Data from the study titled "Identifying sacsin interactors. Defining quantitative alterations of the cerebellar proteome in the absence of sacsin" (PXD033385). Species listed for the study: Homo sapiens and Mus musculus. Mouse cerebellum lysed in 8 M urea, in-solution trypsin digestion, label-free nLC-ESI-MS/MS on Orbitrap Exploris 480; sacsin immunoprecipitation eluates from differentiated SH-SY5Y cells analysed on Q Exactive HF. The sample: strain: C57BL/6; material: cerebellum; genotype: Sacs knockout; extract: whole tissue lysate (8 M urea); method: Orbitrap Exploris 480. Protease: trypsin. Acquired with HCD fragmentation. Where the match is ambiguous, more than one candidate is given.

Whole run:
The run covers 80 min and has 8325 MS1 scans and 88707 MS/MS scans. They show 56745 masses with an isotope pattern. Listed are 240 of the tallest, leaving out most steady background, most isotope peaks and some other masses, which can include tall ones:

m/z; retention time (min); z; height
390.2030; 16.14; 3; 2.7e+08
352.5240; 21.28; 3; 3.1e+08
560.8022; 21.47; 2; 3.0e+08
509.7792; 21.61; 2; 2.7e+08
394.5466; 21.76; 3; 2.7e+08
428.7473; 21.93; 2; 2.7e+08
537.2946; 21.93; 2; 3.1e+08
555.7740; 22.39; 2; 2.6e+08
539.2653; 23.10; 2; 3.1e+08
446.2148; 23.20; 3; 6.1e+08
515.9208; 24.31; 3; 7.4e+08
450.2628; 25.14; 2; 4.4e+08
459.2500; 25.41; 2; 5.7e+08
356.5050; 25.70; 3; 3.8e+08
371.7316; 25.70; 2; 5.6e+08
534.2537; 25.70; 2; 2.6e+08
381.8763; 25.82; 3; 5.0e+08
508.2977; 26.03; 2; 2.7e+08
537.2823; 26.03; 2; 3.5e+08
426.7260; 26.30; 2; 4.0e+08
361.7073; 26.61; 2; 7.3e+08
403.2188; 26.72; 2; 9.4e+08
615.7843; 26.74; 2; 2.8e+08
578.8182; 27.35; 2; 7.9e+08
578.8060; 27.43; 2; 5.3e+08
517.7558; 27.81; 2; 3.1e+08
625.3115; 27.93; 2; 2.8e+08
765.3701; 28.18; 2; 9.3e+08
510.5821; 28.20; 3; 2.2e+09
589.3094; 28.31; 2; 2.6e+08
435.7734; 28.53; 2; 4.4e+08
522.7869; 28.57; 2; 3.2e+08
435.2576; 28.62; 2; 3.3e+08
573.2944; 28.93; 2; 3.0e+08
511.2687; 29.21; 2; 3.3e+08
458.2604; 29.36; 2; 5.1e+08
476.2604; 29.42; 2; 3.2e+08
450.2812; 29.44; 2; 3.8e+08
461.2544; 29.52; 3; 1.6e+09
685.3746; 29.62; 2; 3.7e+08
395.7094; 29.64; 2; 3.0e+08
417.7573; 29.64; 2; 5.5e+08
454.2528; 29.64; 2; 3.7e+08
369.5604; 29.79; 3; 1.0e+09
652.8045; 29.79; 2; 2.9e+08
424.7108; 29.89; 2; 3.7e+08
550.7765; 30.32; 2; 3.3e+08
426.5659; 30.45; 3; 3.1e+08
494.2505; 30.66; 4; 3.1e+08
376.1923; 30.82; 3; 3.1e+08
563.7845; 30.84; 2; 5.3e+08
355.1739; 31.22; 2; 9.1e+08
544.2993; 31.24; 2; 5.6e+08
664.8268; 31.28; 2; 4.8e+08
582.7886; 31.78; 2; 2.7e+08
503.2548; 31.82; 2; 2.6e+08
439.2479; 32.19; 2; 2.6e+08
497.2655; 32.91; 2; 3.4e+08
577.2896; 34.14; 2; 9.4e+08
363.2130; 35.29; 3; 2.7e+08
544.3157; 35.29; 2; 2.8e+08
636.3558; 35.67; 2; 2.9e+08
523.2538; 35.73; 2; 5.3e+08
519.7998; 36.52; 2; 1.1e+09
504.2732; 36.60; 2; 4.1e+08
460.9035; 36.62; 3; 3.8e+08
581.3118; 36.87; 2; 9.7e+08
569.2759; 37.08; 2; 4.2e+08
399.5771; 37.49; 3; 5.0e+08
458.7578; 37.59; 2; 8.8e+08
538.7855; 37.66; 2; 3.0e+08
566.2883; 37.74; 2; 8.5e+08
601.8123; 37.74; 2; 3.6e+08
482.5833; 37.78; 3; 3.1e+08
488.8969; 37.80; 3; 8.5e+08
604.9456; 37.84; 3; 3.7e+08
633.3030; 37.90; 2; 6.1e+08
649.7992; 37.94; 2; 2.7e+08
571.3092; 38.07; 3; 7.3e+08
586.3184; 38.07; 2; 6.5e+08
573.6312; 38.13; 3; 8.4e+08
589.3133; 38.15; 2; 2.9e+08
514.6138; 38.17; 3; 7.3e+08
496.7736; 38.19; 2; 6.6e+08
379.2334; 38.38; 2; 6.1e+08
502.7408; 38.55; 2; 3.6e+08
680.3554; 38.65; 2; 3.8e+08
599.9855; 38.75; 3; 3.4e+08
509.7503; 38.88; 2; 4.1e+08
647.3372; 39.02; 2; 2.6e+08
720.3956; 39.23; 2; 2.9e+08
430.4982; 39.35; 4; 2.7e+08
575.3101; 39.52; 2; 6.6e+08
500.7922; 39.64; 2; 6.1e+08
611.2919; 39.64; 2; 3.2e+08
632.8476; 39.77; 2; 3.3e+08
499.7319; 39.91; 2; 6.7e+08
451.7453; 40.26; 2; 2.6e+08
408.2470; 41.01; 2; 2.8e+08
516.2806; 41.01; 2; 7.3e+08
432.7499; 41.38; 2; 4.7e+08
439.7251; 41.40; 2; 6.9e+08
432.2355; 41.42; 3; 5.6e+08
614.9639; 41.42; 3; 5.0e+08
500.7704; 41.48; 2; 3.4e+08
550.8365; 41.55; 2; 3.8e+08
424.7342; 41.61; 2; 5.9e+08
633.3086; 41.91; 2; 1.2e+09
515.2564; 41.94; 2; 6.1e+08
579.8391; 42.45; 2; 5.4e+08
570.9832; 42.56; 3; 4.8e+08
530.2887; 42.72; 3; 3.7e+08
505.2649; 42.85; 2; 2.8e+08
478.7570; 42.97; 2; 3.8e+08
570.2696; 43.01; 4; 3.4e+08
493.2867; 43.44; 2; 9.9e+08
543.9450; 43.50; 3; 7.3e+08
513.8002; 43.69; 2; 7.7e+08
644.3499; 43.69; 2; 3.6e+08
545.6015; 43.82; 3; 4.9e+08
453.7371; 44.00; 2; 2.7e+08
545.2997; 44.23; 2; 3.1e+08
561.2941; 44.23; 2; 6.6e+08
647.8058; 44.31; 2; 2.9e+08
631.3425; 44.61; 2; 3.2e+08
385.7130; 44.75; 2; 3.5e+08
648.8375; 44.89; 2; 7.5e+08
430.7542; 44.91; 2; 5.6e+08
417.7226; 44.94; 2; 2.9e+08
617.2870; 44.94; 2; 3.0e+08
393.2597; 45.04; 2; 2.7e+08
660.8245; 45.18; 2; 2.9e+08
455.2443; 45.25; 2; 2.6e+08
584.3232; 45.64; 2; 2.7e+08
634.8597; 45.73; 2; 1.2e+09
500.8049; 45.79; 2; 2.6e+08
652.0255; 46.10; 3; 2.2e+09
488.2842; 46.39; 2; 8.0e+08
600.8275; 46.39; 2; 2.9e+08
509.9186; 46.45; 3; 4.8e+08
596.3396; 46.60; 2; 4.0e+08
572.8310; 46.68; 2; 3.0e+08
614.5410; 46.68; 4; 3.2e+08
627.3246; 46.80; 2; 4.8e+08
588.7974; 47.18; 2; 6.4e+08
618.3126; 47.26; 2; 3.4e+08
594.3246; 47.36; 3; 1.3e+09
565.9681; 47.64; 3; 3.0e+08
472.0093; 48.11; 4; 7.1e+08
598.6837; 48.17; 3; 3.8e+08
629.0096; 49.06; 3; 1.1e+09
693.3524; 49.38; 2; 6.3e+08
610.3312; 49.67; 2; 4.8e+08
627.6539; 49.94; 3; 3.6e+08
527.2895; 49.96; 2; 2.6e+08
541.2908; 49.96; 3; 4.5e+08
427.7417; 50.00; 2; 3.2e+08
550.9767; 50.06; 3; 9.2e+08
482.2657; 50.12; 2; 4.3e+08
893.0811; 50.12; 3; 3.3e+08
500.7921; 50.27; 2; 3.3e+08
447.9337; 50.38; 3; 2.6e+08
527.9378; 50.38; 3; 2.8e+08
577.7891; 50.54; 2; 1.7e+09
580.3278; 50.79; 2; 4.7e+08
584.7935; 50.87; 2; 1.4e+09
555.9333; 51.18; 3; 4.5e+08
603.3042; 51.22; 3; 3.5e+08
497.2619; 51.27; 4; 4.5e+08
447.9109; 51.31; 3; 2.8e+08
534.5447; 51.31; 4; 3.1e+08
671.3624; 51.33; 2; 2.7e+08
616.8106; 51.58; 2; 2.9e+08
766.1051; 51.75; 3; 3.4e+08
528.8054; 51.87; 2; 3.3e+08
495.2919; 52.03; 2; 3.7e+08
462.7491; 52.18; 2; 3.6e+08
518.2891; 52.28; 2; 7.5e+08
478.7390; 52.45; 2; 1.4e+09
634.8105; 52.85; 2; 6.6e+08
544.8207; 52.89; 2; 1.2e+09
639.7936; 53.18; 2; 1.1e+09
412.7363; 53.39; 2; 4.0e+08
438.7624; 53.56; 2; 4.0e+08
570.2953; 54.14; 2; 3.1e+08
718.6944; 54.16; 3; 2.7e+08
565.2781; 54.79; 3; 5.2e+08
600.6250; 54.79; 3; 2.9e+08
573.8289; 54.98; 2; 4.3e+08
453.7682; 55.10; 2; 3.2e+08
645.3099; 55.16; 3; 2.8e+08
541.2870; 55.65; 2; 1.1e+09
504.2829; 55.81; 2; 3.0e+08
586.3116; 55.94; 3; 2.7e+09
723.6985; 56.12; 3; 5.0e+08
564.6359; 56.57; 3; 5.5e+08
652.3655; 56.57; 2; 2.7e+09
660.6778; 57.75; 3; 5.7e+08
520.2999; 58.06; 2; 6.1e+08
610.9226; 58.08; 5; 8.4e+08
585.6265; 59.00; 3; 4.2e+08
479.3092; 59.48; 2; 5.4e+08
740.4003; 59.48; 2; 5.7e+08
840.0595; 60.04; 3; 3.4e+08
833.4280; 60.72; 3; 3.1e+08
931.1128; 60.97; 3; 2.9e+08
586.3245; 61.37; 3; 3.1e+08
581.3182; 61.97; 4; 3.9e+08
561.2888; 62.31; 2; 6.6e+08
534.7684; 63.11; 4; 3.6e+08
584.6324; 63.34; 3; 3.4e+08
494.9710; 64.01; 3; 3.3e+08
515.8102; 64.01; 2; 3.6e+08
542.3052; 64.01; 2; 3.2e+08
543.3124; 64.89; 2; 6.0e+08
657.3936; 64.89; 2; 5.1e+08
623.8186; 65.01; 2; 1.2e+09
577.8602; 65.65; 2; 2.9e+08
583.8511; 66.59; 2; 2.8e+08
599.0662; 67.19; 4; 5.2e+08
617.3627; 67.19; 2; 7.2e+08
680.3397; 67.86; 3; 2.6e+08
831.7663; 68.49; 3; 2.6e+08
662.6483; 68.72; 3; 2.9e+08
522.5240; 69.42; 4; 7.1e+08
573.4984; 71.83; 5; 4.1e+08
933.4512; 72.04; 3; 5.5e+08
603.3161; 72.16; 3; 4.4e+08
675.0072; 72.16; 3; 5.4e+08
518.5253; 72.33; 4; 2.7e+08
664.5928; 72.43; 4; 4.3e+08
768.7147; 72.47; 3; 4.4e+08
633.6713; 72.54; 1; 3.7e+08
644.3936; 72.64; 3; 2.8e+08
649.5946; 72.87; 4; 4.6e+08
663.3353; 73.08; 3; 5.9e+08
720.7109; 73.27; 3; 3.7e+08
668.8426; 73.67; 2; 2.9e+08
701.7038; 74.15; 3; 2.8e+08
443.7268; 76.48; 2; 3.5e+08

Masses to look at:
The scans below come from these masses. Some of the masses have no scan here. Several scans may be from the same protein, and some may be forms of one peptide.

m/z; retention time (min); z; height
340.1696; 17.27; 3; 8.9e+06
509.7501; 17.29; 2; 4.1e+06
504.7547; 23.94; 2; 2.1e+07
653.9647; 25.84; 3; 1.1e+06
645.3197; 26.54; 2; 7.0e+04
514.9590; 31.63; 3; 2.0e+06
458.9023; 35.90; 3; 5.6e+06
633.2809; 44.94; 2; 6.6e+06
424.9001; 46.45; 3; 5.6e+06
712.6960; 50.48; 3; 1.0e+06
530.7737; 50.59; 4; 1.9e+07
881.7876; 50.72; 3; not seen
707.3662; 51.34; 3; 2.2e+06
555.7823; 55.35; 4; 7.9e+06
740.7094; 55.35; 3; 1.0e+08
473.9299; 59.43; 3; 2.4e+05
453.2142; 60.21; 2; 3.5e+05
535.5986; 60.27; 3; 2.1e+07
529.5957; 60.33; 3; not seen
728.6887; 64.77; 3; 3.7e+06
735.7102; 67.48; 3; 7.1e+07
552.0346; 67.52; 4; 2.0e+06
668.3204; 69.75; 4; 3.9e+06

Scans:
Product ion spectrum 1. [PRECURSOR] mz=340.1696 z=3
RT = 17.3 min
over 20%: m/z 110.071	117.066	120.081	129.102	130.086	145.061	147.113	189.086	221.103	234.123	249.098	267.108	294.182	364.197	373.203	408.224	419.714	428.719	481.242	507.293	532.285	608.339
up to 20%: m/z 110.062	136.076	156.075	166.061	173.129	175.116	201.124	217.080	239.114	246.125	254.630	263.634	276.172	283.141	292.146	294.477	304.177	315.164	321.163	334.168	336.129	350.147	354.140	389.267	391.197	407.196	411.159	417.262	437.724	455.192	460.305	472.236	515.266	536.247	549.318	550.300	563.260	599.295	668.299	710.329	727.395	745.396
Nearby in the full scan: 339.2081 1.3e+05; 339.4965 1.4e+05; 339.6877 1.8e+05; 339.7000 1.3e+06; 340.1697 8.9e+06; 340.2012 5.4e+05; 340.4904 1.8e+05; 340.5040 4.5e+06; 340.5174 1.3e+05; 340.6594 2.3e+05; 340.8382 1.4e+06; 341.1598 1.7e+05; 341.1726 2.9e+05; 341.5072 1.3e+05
Proposed peptide: GSEHTVNFK
Conf.: 99%
Assigned peaks: 110.071 [imm. H] | 117.066 [a2] | 120.081 [imm. F] | 129.102 [y1-H2O] | 130.086 [y1-NH3] | 145.061 [b2] | 147.113 [y1] | 173.129 [internal TV-CO] | 189.086 [internal SE-CO] | 201.124 [internal TV] | 217.080 [internal SE] | 221.103 [internal HT-H2O] | 239.114 [internal HT] | 249.098 [internal EH-H2O] | 267.108 [internal EH] | 276.172 [y2-H2O] | 294.182 [y2] | 315.164 [internal TVN] | 321.163 [y8+++] | 334.168 [precursor-H2O+++] | 336.129 [internal SEH-H2O] | 354.140 [internal SEH] | 364.197 [y6-H2O++] | 373.203 [y6++] | 391.197 [y3-NH3] | 408.224 [y3] | 411.159 [b4] | 428.719 [y7-H2O++] | 437.724 [y7++] | 472.236 [y8-H2O++] | 481.242 [y8++] | 507.293 [y4] | 608.339 [y5] | 727.395 [y6-H2O] | 745.396 [y6]

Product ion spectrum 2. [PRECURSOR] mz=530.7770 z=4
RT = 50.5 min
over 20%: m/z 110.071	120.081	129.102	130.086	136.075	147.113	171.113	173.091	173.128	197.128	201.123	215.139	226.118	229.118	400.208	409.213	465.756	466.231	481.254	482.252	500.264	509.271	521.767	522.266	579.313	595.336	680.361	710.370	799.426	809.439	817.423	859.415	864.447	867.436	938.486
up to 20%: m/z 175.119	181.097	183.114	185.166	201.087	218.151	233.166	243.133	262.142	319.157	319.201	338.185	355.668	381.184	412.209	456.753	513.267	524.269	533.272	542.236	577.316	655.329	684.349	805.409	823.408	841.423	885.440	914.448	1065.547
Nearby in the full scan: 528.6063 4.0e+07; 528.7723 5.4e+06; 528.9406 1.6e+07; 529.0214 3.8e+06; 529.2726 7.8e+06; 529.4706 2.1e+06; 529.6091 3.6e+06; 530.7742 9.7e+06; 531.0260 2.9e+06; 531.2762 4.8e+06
Proposed peptide: EILDSRGNPTVEVDLYTAK
Conf.: 99%
Assigned peaks: 129.102 [y1-H2O] | 130.086 [y1-NH3] | 136.075 [imm. Y] | 147.113 [y1] | 201.123 [y2-NH3] | 215.139 [a2] | 218.151 [y2] | 243.133 [b2] | 319.201 [y3] | 482.252 [y4] | 533.272 [b10-H2O++] | 595.336 [y5] | 710.370 [y6] | 809.439 [y7] | 867.436 [b8-H2O] | 885.440 [b8] | 938.486 [y8] | 1065.547 [b10-H2O]

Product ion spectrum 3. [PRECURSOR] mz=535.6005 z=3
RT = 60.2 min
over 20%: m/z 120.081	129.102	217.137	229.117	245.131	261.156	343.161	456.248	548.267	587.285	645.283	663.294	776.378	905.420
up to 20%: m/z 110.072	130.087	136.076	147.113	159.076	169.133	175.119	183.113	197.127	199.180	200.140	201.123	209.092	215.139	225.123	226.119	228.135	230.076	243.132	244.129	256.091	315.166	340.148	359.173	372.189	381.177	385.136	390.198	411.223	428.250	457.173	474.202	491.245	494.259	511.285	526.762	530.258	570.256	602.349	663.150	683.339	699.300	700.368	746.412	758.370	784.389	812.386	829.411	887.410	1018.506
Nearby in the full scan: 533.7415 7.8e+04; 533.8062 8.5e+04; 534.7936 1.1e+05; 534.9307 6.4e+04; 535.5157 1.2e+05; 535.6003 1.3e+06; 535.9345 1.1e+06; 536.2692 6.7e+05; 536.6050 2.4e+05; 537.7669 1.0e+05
Proposed peptide: LDNLMLELDGTENK
Conf.: 99%
Assigned peaks: 129.102 [y1-H2O] | 130.087 [y1-NH3] | 147.113 [y1] | 159.076 [internal GT] | 200.140 [internal NL-CO] | 201.123 [a2] | 215.139 [internal LE-CO] | 217.137 [internal LM-CO] | 225.123 [internal LE-H2O] | 228.135 [internal NL] | 229.117 [b2] | 230.076 [internal DN] | 243.132 [internal LE] | 244.129 [y2-NH3] | 245.131 [internal LM] | 261.156 [y2] | 315.166 [a3] | 343.161 [b3] | 359.173 [internal NLM] | 372.189 [y3-H2O] | 390.198 [y3] | 428.250 [a4] | 456.248 [b4] | 474.202 [internal DNLM] | 491.245 [y4] | 530.258 [y5-H2O] | 548.267 [y5] | 570.256 [b5-NH3] | 587.285 [b5] | 645.283 [y6-H2O] | 663.294 [y6] | 683.339 [b6-NH3] | 700.368 [b6] | 758.370 [y7-H2O] | 776.378 [y7] | 812.386 [b7-NH3] | 829.411 [b7] | 887.410 [y8-H2O] | 905.420 [y8] | 1018.506 [y9]

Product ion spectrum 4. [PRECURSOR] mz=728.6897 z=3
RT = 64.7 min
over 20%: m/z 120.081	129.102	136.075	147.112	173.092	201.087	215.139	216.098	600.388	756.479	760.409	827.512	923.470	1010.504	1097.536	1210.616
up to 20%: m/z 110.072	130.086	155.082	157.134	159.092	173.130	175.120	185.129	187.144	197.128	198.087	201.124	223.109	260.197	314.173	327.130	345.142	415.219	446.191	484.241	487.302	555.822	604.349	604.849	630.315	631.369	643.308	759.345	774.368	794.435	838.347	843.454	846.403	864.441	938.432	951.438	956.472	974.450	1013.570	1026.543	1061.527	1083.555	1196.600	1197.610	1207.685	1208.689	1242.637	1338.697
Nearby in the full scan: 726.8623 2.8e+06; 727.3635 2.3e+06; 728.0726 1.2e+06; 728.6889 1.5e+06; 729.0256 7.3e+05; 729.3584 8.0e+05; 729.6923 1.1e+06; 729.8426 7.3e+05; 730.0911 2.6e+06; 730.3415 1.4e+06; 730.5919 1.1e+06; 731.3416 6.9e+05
Proposed peptide: AEITSQESQISSYEEELLK
Conf.: 99%
Assigned peaks: 129.102 [y1-H2O] | 130.086 [y1-NH3] | 136.075 [imm. Y] | 147.112 [y1] | 173.092 [a2] | 173.130 [internal IS-CO] | 187.144 [y3++] | 197.128 [internal IT-H2O] | 198.087 [internal SQ-H2O] | 201.087 [b2] | 201.124 [internal IS] | 215.139 [internal IT] | 216.098 [internal SQ] | 260.197 [y2] | 314.173 [b3] | 327.130 [internal SQE-H2O] | 345.142 [internal SQE] | 415.219 [b4] | 446.191 [internal TSQE] | 484.241 [b5-H2O] | 630.315 [b6] | 631.369 [y5] | 759.345 [b7] | 760.409 [y6] | 923.470 [y7] | 974.450 [b9] | 1010.504 [y8] | 1097.536 [y9] | 1210.616 [y10] | 1338.697 [y11]

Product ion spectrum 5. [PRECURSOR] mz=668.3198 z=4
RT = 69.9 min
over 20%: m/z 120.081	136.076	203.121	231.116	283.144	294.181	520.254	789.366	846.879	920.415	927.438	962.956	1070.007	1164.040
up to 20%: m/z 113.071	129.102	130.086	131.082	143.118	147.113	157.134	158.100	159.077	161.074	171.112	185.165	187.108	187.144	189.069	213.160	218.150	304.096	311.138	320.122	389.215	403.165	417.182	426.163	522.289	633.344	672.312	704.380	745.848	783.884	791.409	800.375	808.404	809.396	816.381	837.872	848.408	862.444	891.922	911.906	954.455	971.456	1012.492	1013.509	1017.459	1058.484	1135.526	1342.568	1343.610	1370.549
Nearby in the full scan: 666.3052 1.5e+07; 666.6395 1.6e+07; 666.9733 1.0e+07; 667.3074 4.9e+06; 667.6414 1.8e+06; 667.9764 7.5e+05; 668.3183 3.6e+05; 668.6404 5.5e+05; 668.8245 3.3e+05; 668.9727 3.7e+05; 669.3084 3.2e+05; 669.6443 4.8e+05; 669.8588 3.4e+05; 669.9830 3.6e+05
Proposed peptide: MVIGMDVAASEFYRDGKYDLDFK
Conf.: 99%
Assigned peaks: 120.081 [imm. F] | 129.102 [y1-H2O] | 130.086 [y1-NH3] | 131.082 [internal AS-CO] | 136.076 [imm. Y] | 143.118 [internal IG-CO] | 147.113 [y1] | 159.077 [internal AS] | 161.074 [internal GM-CO] | 171.112 [internal IG] | 185.165 [internal VI-CO] | 189.069 [internal GM] | 203.121 [a2] | 213.160 [internal VI] | 231.116 [b2] | 283.144 [internal FY-CO] | 294.181 [y2] | 304.096 [internal GMD] | 311.138 [internal FY] | 403.165 [internal GMDV] | 417.182 [internal IGMD] | 522.289 [y4] | 783.884 [y12++] | 800.375 [y6] | 848.408 [y13++] | 891.922 [y14++] | 927.438 [y15++] | 962.956 [y16++] | 1012.492 [y17++] | 1070.007 [y18++] | 1135.526 [y19++] | 1164.040 [y20++]

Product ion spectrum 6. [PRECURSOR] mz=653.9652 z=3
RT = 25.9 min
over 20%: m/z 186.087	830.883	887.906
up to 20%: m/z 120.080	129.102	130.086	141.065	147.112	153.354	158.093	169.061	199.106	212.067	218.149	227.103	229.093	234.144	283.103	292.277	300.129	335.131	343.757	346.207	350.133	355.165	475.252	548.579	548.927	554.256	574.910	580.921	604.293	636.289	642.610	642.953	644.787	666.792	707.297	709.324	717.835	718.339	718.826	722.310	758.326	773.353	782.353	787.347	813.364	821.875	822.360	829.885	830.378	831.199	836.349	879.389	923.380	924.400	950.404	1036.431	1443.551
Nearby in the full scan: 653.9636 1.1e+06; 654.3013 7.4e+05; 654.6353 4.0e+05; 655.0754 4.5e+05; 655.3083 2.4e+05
Proposed peptide: ANNPEQNRLSECEEQAK
Conf.: 99%
Assigned peaks: 129.102 [y1-H2O] | 130.086 [y1-NH3] | 147.112 [y1] | 158.093 [a2] | 169.061 [b2-NH3] | 186.087 [b2] | 199.106 [internal PE-CO] | 218.149 [y2] | 227.103 [internal PE] | 229.093 [internal NN] | 283.103 [b3-NH3] | 300.129 [b3] | 346.207 [y3] | 475.252 [y4] | 554.256 [b10-NH3++] | 604.293 [y5] | 707.297 [y6] | 709.324 [y12-NH3++] | 717.835 [y12++] | 718.339 [y12++ isotope] | 773.353 [y13-H2O++] | 782.353 [y13++] | 821.875 [y14-H2O++] | 822.360 [y14-NH3++] | 830.883 [y14++] | 836.349 [y7] | 879.389 [y15-NH3++] | 887.906 [y15++] | 923.380 [y8]

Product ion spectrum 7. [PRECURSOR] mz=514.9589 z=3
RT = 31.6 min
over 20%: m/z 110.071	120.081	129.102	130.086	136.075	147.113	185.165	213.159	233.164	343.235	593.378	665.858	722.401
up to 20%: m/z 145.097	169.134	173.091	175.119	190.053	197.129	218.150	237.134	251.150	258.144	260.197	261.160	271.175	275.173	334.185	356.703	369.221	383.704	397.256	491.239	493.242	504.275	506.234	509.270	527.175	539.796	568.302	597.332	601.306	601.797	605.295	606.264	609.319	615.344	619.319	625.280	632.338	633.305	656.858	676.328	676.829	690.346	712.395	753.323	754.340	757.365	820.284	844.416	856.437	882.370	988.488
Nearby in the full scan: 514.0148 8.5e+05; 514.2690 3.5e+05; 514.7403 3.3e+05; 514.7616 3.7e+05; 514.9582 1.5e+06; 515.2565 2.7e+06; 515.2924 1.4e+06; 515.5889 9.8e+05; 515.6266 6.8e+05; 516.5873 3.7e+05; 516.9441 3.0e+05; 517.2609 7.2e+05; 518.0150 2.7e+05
Proposed peptide: VLLYRGEPGAGSPVK
Conf.: 99%
Assigned peaks: 129.102 [y1-H2O] | 130.086 [y1-NH3] | 136.075 [imm. Y] | 147.113 [y1] | 185.165 [a2] | 213.159 [b2] | 343.235 [y3] | 356.703 [y8++] | 506.234 [internal YRGE] | 597.332 [y7-H2O] | 609.319 [y12++] | 615.344 [y7] | 656.858 [y13-H2O++] | 665.858 [y13++] | 712.395 [y8] | 722.401 [y14++]

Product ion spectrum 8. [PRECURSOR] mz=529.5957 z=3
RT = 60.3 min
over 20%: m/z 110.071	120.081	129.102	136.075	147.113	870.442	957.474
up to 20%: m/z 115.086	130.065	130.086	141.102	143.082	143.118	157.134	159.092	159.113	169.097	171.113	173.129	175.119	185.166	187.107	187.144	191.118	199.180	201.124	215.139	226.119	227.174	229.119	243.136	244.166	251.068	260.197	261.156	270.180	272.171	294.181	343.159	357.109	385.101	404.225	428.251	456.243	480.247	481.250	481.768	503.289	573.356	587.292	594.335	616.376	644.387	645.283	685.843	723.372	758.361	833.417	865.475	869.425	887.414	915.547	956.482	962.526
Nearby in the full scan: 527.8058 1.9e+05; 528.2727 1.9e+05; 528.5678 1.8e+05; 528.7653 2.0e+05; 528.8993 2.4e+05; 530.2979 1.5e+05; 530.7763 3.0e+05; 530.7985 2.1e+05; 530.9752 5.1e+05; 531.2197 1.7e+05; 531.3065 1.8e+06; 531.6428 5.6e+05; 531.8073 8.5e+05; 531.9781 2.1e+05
Relative to scan 3, the neutral mass is about 18.01 Da lighter. The peaks in common include that scan's b2, b3, b4, b5, y1 and y2. Shifted by that mass: scan 3's y6 to 645.283, y7 to 758.361, y8 to 887.414.
Proposed peptide: LDNLMLELDGT[Dehydrated]ENK
Conf.: 50%
Other contenders: LDNLMLELDGTE[Dehydrated]NK [20%]; LDNLMLELD[Dehydrated]GTENK [20%]
The doubt is over which residue is modified.
Assigned peaks for the first candidate: 129.102 [y1-H2O] | 130.086 [y1-NH3] | 147.113 [y1] | 201.124 [a2] | 229.119 [b2] | 261.156 [y2] | 343.159 [b3] | 428.251 [a4] | 456.243 [b4] | 587.292 [b5] | 645.283 [y6] | 758.361 [y7] | 887.414 [y8]

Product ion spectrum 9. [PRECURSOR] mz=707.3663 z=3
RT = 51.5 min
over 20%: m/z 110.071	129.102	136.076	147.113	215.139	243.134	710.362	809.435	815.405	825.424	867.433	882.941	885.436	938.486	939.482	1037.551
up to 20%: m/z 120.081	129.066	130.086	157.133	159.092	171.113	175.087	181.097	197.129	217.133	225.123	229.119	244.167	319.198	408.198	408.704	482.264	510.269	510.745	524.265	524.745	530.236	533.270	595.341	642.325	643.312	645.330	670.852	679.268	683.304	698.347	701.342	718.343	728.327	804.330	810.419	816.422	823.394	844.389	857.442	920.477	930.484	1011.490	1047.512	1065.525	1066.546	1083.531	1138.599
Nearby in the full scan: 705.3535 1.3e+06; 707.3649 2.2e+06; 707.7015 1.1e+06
Same neutral mass as scan 2, in a different charge state. Recurring here: that scan's b8, y1, y3, y4, y5, y6, y7 and y8.
Proposed peptide: EILDSRGNPTVEVDLYTAK
Conf.: 99%
Assigned peaks: 129.102 [y1-H2O] | 130.086 [y1-NH3] | 136.076 [imm. Y] | 147.113 [y1] | 215.139 [a2] | 225.123 [b2-H2O] | 229.119 [internal LD] | 243.134 [b2] | 319.198 [y3] | 482.264 [y4] | 510.269 [y9-H2O++] | 533.270 [b10-H2O++] | 595.341 [y5] | 710.362 [y6] | 809.435 [y7] | 816.422 [y15-H2O++] | 825.424 [y15++] | 857.442 [a8] | 867.433 [b8-H2O] | 882.941 [y16++] | 885.436 [b8] | 920.477 [y8-H2O] | 930.484 [y17-H2O++] | 938.486 [y8] | 939.482 [y17++] | 1037.551 [y9] | 1065.525 [b10-H2O] | 1083.531 [b10] | 1138.599 [y10]

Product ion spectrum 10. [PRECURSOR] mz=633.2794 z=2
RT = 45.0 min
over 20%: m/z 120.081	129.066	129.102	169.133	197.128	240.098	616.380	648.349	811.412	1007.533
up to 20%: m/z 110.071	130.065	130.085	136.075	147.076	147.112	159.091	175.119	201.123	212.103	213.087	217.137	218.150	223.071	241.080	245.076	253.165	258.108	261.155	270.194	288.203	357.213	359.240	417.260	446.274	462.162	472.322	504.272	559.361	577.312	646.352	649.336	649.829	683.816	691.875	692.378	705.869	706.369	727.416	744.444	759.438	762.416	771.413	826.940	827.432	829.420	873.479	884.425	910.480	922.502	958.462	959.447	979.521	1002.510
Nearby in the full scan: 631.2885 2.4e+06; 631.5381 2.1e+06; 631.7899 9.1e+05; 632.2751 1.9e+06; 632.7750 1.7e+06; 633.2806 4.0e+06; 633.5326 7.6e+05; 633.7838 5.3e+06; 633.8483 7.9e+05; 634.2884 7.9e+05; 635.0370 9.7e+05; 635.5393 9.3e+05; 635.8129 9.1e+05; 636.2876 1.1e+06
Proposed peptide: unidentified

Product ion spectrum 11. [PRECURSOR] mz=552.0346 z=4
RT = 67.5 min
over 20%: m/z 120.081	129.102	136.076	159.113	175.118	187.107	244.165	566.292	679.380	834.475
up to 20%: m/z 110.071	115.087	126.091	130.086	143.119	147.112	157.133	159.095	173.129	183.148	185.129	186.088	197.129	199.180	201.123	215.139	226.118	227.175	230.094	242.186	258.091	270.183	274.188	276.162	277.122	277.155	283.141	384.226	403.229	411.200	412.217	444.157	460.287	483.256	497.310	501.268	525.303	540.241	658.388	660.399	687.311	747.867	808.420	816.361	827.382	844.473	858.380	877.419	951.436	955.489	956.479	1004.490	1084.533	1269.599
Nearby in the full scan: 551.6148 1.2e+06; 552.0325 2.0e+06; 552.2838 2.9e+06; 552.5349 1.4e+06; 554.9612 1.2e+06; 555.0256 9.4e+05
Proposed peptide: SVLSGGPLPQGQEFELYEVR
Conf.: 99%
Assigned peaks: 120.081 [imm. F] | 136.076 [imm. Y] | 159.113 [a2] | 173.129 [internal LS-CO] | 175.118 [y1] | 186.088 [internal QG] | 187.107 [b2] | 201.123 [internal LS] | 226.118 [internal PQ] | 274.188 [y2] | 277.155 [internal LY] | 283.141 [internal PQG] | 403.229 [y3] | 411.200 [internal PQGQ] | 483.256 [b6-H2O] | 501.268 [b6] | 540.241 [internal PQGQE] | 566.292 [y4] | 679.380 [y5] | 687.311 [internal PQGQEF] | 747.867 [y12++] | 808.420 [y6] | 955.489 [y7] | 1084.533 [y8] | 1269.599 [y10]

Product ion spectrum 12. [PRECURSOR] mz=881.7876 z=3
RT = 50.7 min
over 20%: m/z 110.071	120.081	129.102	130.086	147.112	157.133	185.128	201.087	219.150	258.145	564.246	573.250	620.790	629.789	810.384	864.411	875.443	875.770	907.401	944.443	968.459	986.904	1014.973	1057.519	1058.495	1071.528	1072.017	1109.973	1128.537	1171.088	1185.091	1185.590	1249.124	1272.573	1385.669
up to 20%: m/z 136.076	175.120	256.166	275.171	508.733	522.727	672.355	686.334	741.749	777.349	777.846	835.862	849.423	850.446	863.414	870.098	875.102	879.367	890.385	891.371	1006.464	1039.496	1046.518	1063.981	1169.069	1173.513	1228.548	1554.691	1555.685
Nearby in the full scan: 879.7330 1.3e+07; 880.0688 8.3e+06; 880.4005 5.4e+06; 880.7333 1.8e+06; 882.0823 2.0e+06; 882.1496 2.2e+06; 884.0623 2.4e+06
Proposed peptide: QRTSEVQDLQDEVQRESINLQK
Conf.: 90%
Assigned peaks: 129.102 [y1-H2O] | 130.086 [y1-NH3] | 147.112 [y1] | 258.145 [y2-NH3] | 275.171 [y2] | 672.355 [y11++] | 850.446 [y14++] | 875.770 [precursor-H2O+++] | 944.443 [b8] | 1006.464 [b17-NH3++] | 1014.973 [b17++] | 1057.519 [b9] | 1071.528 [b18++] | 1128.537 [b19++] | 1171.088 [y20-H2O++] | 1185.091 [b20++] | 1185.590 [b10] | 1249.124 [b21++]

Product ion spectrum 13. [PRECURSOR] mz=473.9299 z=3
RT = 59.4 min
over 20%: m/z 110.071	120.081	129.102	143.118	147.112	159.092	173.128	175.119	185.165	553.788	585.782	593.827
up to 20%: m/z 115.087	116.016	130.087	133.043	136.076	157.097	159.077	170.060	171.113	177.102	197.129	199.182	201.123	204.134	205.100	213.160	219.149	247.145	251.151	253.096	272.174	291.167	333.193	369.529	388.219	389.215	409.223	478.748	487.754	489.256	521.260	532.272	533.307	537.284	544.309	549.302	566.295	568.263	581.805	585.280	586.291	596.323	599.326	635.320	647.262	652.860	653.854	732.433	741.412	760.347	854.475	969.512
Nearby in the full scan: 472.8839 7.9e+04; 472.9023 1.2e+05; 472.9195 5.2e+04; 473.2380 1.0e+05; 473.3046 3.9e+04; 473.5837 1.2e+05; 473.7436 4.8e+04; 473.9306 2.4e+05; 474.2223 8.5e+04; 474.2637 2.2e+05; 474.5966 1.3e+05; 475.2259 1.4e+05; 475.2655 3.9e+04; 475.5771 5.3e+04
Proposed peptide: LSIHDIAHSLWK
Conf.: 99%
Assigned peaks: 110.071 [imm. H] | 129.102 [y1-H2O] | 130.087 [y1-NH3] | 147.112 [y1] | 159.092 [imm. W] | 173.128 [a2] | 201.123 [b2] | 333.193 [y2] | 369.529 [y9+++] | 478.748 [b9-H2O++] | 487.754 [b9++] | 533.307 [y4] | 544.309 [b10++] | 553.788 [y9++] | 566.295 [b5] | 653.854 [y11++] | 741.412 [y6] | 854.475 [y7] | 969.512 [y8]

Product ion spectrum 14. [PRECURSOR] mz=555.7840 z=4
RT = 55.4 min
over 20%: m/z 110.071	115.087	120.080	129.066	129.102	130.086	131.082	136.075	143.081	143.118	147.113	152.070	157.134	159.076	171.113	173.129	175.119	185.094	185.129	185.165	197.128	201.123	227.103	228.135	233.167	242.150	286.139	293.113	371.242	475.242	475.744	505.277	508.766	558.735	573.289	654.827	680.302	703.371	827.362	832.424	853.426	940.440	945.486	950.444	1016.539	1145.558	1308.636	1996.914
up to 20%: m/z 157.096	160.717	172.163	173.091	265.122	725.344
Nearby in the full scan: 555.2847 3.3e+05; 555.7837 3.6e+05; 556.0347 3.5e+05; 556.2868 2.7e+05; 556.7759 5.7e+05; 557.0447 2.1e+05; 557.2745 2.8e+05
Proposed peptide: AAVPSGASTGIYEALELRDGDK
Conf.: 90%
Assigned peaks: 115.087 [a2] | 129.102 [y1-H2O] | 130.086 [y1-NH3] | 136.075 [imm. Y] | 143.081 [b2] | 147.113 [y1] | 242.150 [b3] | 508.766 [y9++] | 573.289 [y10++] | 654.827 [y11++] | 703.371 [y6] | 832.424 [y7] | 945.486 [y8] | 1016.539 [y9] | 1145.558 [y10] | 1308.636 [y11]

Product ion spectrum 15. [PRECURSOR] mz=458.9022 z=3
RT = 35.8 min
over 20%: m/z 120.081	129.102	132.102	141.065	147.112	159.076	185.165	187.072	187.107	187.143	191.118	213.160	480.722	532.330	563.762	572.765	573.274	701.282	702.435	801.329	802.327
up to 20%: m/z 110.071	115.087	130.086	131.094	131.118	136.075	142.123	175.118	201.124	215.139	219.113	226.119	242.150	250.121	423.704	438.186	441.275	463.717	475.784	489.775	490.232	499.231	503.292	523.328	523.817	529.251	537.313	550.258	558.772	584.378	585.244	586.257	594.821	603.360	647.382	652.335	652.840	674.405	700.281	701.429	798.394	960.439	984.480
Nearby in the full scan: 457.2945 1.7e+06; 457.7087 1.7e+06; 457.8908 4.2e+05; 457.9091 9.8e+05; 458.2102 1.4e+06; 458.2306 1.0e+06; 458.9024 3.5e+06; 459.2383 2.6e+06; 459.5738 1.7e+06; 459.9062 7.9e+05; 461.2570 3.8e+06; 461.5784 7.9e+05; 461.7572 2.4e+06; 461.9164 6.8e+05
Proposed peptide: unidentified

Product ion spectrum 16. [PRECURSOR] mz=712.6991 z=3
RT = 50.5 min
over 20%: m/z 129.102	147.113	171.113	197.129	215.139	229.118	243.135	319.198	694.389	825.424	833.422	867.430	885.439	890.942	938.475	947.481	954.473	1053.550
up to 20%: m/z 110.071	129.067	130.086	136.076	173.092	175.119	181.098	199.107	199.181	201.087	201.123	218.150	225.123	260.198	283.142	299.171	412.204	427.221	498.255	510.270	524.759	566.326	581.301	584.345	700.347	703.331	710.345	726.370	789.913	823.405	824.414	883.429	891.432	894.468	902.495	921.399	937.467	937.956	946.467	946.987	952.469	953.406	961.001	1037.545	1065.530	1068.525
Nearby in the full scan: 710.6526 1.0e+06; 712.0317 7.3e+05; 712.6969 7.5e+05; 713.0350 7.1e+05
Proposed peptide: no reliable match

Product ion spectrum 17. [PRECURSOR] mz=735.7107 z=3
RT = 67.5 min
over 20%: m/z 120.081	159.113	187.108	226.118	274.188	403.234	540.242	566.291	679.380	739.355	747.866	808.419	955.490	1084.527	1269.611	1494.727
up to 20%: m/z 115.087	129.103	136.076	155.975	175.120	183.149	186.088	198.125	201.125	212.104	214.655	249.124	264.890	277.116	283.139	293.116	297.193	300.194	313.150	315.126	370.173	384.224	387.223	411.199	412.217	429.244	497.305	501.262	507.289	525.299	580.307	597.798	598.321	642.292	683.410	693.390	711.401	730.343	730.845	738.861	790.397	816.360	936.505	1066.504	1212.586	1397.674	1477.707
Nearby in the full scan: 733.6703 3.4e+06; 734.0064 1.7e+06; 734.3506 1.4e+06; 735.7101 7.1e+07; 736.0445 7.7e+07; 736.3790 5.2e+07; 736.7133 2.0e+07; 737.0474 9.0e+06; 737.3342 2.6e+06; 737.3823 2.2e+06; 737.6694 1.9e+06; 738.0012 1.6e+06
Same neutral mass as scan 11, in a different charge state and at about the same time. Shared peaks include that scan's y3, y4, y5, y6, y7, y8, y10 and y12++.
Proposed peptide: SVLSGGPLPQGQEFELYEVR
Conf.: 99%
Assigned peaks: 120.081 [imm. F] | 136.076 [imm. Y] | 159.113 [a2] | 175.120 [y1] | 186.088 [internal QG] | 187.108 [b2] | 198.125 [internal PQ-CO] | 201.125 [internal LS] | 212.104 [internal GGP] | 226.118 [internal PQ] | 274.188 [y2] | 283.139 [internal PQG] | 293.116 [internal YE] | 300.194 [b3] | 387.223 [b4] | 403.234 [y3] | 411.199 [internal PQGQ] | 501.262 [b6] | 540.242 [internal PQGQE] | 566.291 [y4] | 580.307 [b7-H2O] | 597.798 [y9-H2O++] | 598.321 [b7] | 679.380 [y5] | 683.410 [a8] | 693.390 [b8-H2O] | 711.401 [b8] | 738.861 [y12-H2O++] | 739.355 [y12-NH3++] | 747.866 [y12++] | 790.397 [y6-H2O] | 808.419 [y6] | 936.505 [b10] | 955.490 [y7] | 1066.504 [y8-H2O] | 1084.527 [y8] | 1212.586 [y9] | 1269.611 [y10] | 1397.674 [y11] | 1477.707 [y12-NH3] | 1494.727 [y12]

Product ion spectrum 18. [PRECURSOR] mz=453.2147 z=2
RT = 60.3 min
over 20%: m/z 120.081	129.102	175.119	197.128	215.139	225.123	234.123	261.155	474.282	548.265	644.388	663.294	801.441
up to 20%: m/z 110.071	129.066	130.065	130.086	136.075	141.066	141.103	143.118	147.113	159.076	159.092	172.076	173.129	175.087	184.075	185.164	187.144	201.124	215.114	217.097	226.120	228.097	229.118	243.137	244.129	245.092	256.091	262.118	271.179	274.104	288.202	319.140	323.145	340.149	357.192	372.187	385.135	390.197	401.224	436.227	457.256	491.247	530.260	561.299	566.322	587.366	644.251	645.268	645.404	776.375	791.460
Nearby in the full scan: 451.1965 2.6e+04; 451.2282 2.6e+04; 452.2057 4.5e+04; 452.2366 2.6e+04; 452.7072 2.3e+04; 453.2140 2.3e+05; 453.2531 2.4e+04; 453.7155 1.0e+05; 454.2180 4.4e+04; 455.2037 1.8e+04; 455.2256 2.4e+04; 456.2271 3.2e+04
Against scan 3, the neutral mass is about 699.36 Da lighter. Recurring here: that scan's y1, y2, y3, y4, y5, y6 and y7.
Proposed peptide: ELDGTENK
Conf.: 99%
Assigned peaks: 129.102 [y1-H2O] | 130.086 [y1-NH3] | 147.113 [y1] | 215.139 [a2] | 225.123 [b2-H2O] | 243.137 [b2] | 244.129 [y2-NH3] | 256.091 [internal DGT-H2O] | 261.155 [y2] | 274.104 [internal DGT] | 323.145 [y6-H2O++] | 340.149 [b3-H2O] | 372.187 [y3-H2O] | 390.197 [y3] | 491.247 [y4] | 530.260 [y5-H2O] | 548.265 [y5] | 645.268 [b6] | 663.294 [y6] | 776.375 [y7]

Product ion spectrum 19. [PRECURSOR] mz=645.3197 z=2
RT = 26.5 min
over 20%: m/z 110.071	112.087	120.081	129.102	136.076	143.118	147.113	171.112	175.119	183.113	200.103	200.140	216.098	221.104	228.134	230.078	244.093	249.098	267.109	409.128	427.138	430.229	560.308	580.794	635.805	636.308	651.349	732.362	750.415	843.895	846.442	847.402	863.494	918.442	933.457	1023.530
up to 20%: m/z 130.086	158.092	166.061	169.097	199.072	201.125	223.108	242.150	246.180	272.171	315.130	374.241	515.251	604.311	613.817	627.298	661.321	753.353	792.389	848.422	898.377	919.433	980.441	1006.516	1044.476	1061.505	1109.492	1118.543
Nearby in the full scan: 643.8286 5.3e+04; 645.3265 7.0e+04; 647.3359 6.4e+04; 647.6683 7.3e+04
Proposed peptide: EHC[Carbamidomethyl]IVNYQVK
Conf.: 99%
Assigned peaks: 110.071 [imm. H] | 129.102 [y1-H2O] | 130.086 [y1-NH3] | 136.076 [imm. Y] | 147.113 [y1] | 200.140 [internal QV-CO] | 228.134 [internal QV] | 246.180 [y2] | 249.098 [b2-H2O] | 267.109 [b2] | 374.241 [y3] | 409.128 [b3-H2O] | 427.138 [b3] | 580.794 [y9++] | 636.308 [precursor-H2O++] | 651.349 [y5] | 750.415 [y6] | 863.494 [y7] | 898.377 [b7-H2O] | 1006.516 [y8-NH3] | 1023.530 [y8] | 1044.476 [b8]

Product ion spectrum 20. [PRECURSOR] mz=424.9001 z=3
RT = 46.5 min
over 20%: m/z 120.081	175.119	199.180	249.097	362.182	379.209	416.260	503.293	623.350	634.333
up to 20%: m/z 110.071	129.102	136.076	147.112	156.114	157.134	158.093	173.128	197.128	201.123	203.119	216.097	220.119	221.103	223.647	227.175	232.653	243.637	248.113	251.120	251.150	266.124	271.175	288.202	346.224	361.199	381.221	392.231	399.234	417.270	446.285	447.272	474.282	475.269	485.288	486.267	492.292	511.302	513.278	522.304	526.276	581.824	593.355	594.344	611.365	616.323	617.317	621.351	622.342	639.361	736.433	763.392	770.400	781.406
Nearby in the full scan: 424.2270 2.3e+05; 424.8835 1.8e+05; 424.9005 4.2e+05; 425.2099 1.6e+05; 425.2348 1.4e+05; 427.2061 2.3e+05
Proposed peptide: QHLLFMSQIR
Conf.: 99%
Assigned peaks: 110.071 [imm. H] | 120.081 [imm. F] | 158.093 [y1-NH3] | 175.119 [y1] | 199.180 [internal LL-CO] | 216.097 [internal SQ] | 227.175 [internal LL] | 243.637 [y4-NH3++] | 248.113 [b2-H2O] | 249.097 [b2-NH3] | 251.150 [internal HL] | 266.124 [b2] | 271.175 [y2-NH3] | 288.202 [y2] | 361.199 [b3-H2O] | 362.182 [b3-NH3] | 379.209 [b3] | 399.234 [y3-NH3] | 416.260 [y3] | 474.282 [b4-H2O] | 475.269 [b4-NH3] | 485.288 [y4-H2O] | 486.267 [y4-NH3] | 492.292 [b4] | 503.293 [y4] | 511.302 [internal HLLF] | 611.365 [a5] | 616.323 [y5-H2O] | 621.351 [b5-H2O] | 634.333 [y5] | 639.361 [b5] | 763.392 [y6-H2O] | 770.400 [b6] | 781.406 [y6]

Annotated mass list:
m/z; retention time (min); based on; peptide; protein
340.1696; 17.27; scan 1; GSEHTVNFK; Ca8
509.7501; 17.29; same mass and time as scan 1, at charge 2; GSEHTVNFK; Ca8
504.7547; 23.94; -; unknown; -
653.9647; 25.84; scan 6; ANNPEQNRLSECEEQAK; Snd1
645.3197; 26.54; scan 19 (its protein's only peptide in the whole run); EHC[Carbamidomethyl]IVNYQVK; Cmbl (rests on one peptide)
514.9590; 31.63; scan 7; VLLYRGEPGAGSPVK; Oplah
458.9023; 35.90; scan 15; unknown; -
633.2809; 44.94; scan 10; unknown; -
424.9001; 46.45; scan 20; QHLLFMSQIR; Klc2
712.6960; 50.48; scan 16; unknown; -
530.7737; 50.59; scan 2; EILDSRGNPTVEVDLYTAK; Eno2
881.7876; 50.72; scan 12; QRTSEVQDLQDEVQRESINLQK; Eps15
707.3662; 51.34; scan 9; EILDSRGNPTVEVDLYTAK; Eno2
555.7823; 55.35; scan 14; AAVPSGASTGIYEALELRDGDK; Eno2 (or a close relative)
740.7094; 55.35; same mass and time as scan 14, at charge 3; AAVPSGASTGIYEALELRDGDK; Eno2 (or a close relative)
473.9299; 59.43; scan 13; LSIHDIAHSLWK; Unc5c
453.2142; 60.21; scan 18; ELDGTENK; Eno2 (or a close relative)
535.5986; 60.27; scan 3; LDNLMLELDGTENK; Eno2
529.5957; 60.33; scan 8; LDNLMLELDGT[Dehydrated]ENK (site uncertain); Eno2
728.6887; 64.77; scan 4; AEITSQESQISSYEEELLK; Eps15
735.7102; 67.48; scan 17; SVLSGGPLPQGQEFELYEVR; Ca8
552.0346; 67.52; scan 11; SVLSGGPLPQGQEFELYEVR; Ca8
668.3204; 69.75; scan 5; MVIGMDVAASEFYRDGKYDLDFK; Eno2

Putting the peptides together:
- Scans 1, 11 and 17: 2 peptides of Carbonic anhydrase-related protein (Ca8, P28651). These scans cover residues 98-117 and 127-135 of its 291 residues.
- Scans 2, 3, 5, 8, 9, 14 and 18: 5 peptides of Gamma-enolase (Eno2, P17183). These scans cover residues 10-28, 33-54, 90-103 and 240-262 of its 434 residues. 2 of the peptides could also come from a close relative.
- Scans 4 and 12: 2 peptides of Epidermal growth factor receptor substrate 15 (Eps15, P42567). These scans cover residues 365-386 and 431-449 of its 897 residues.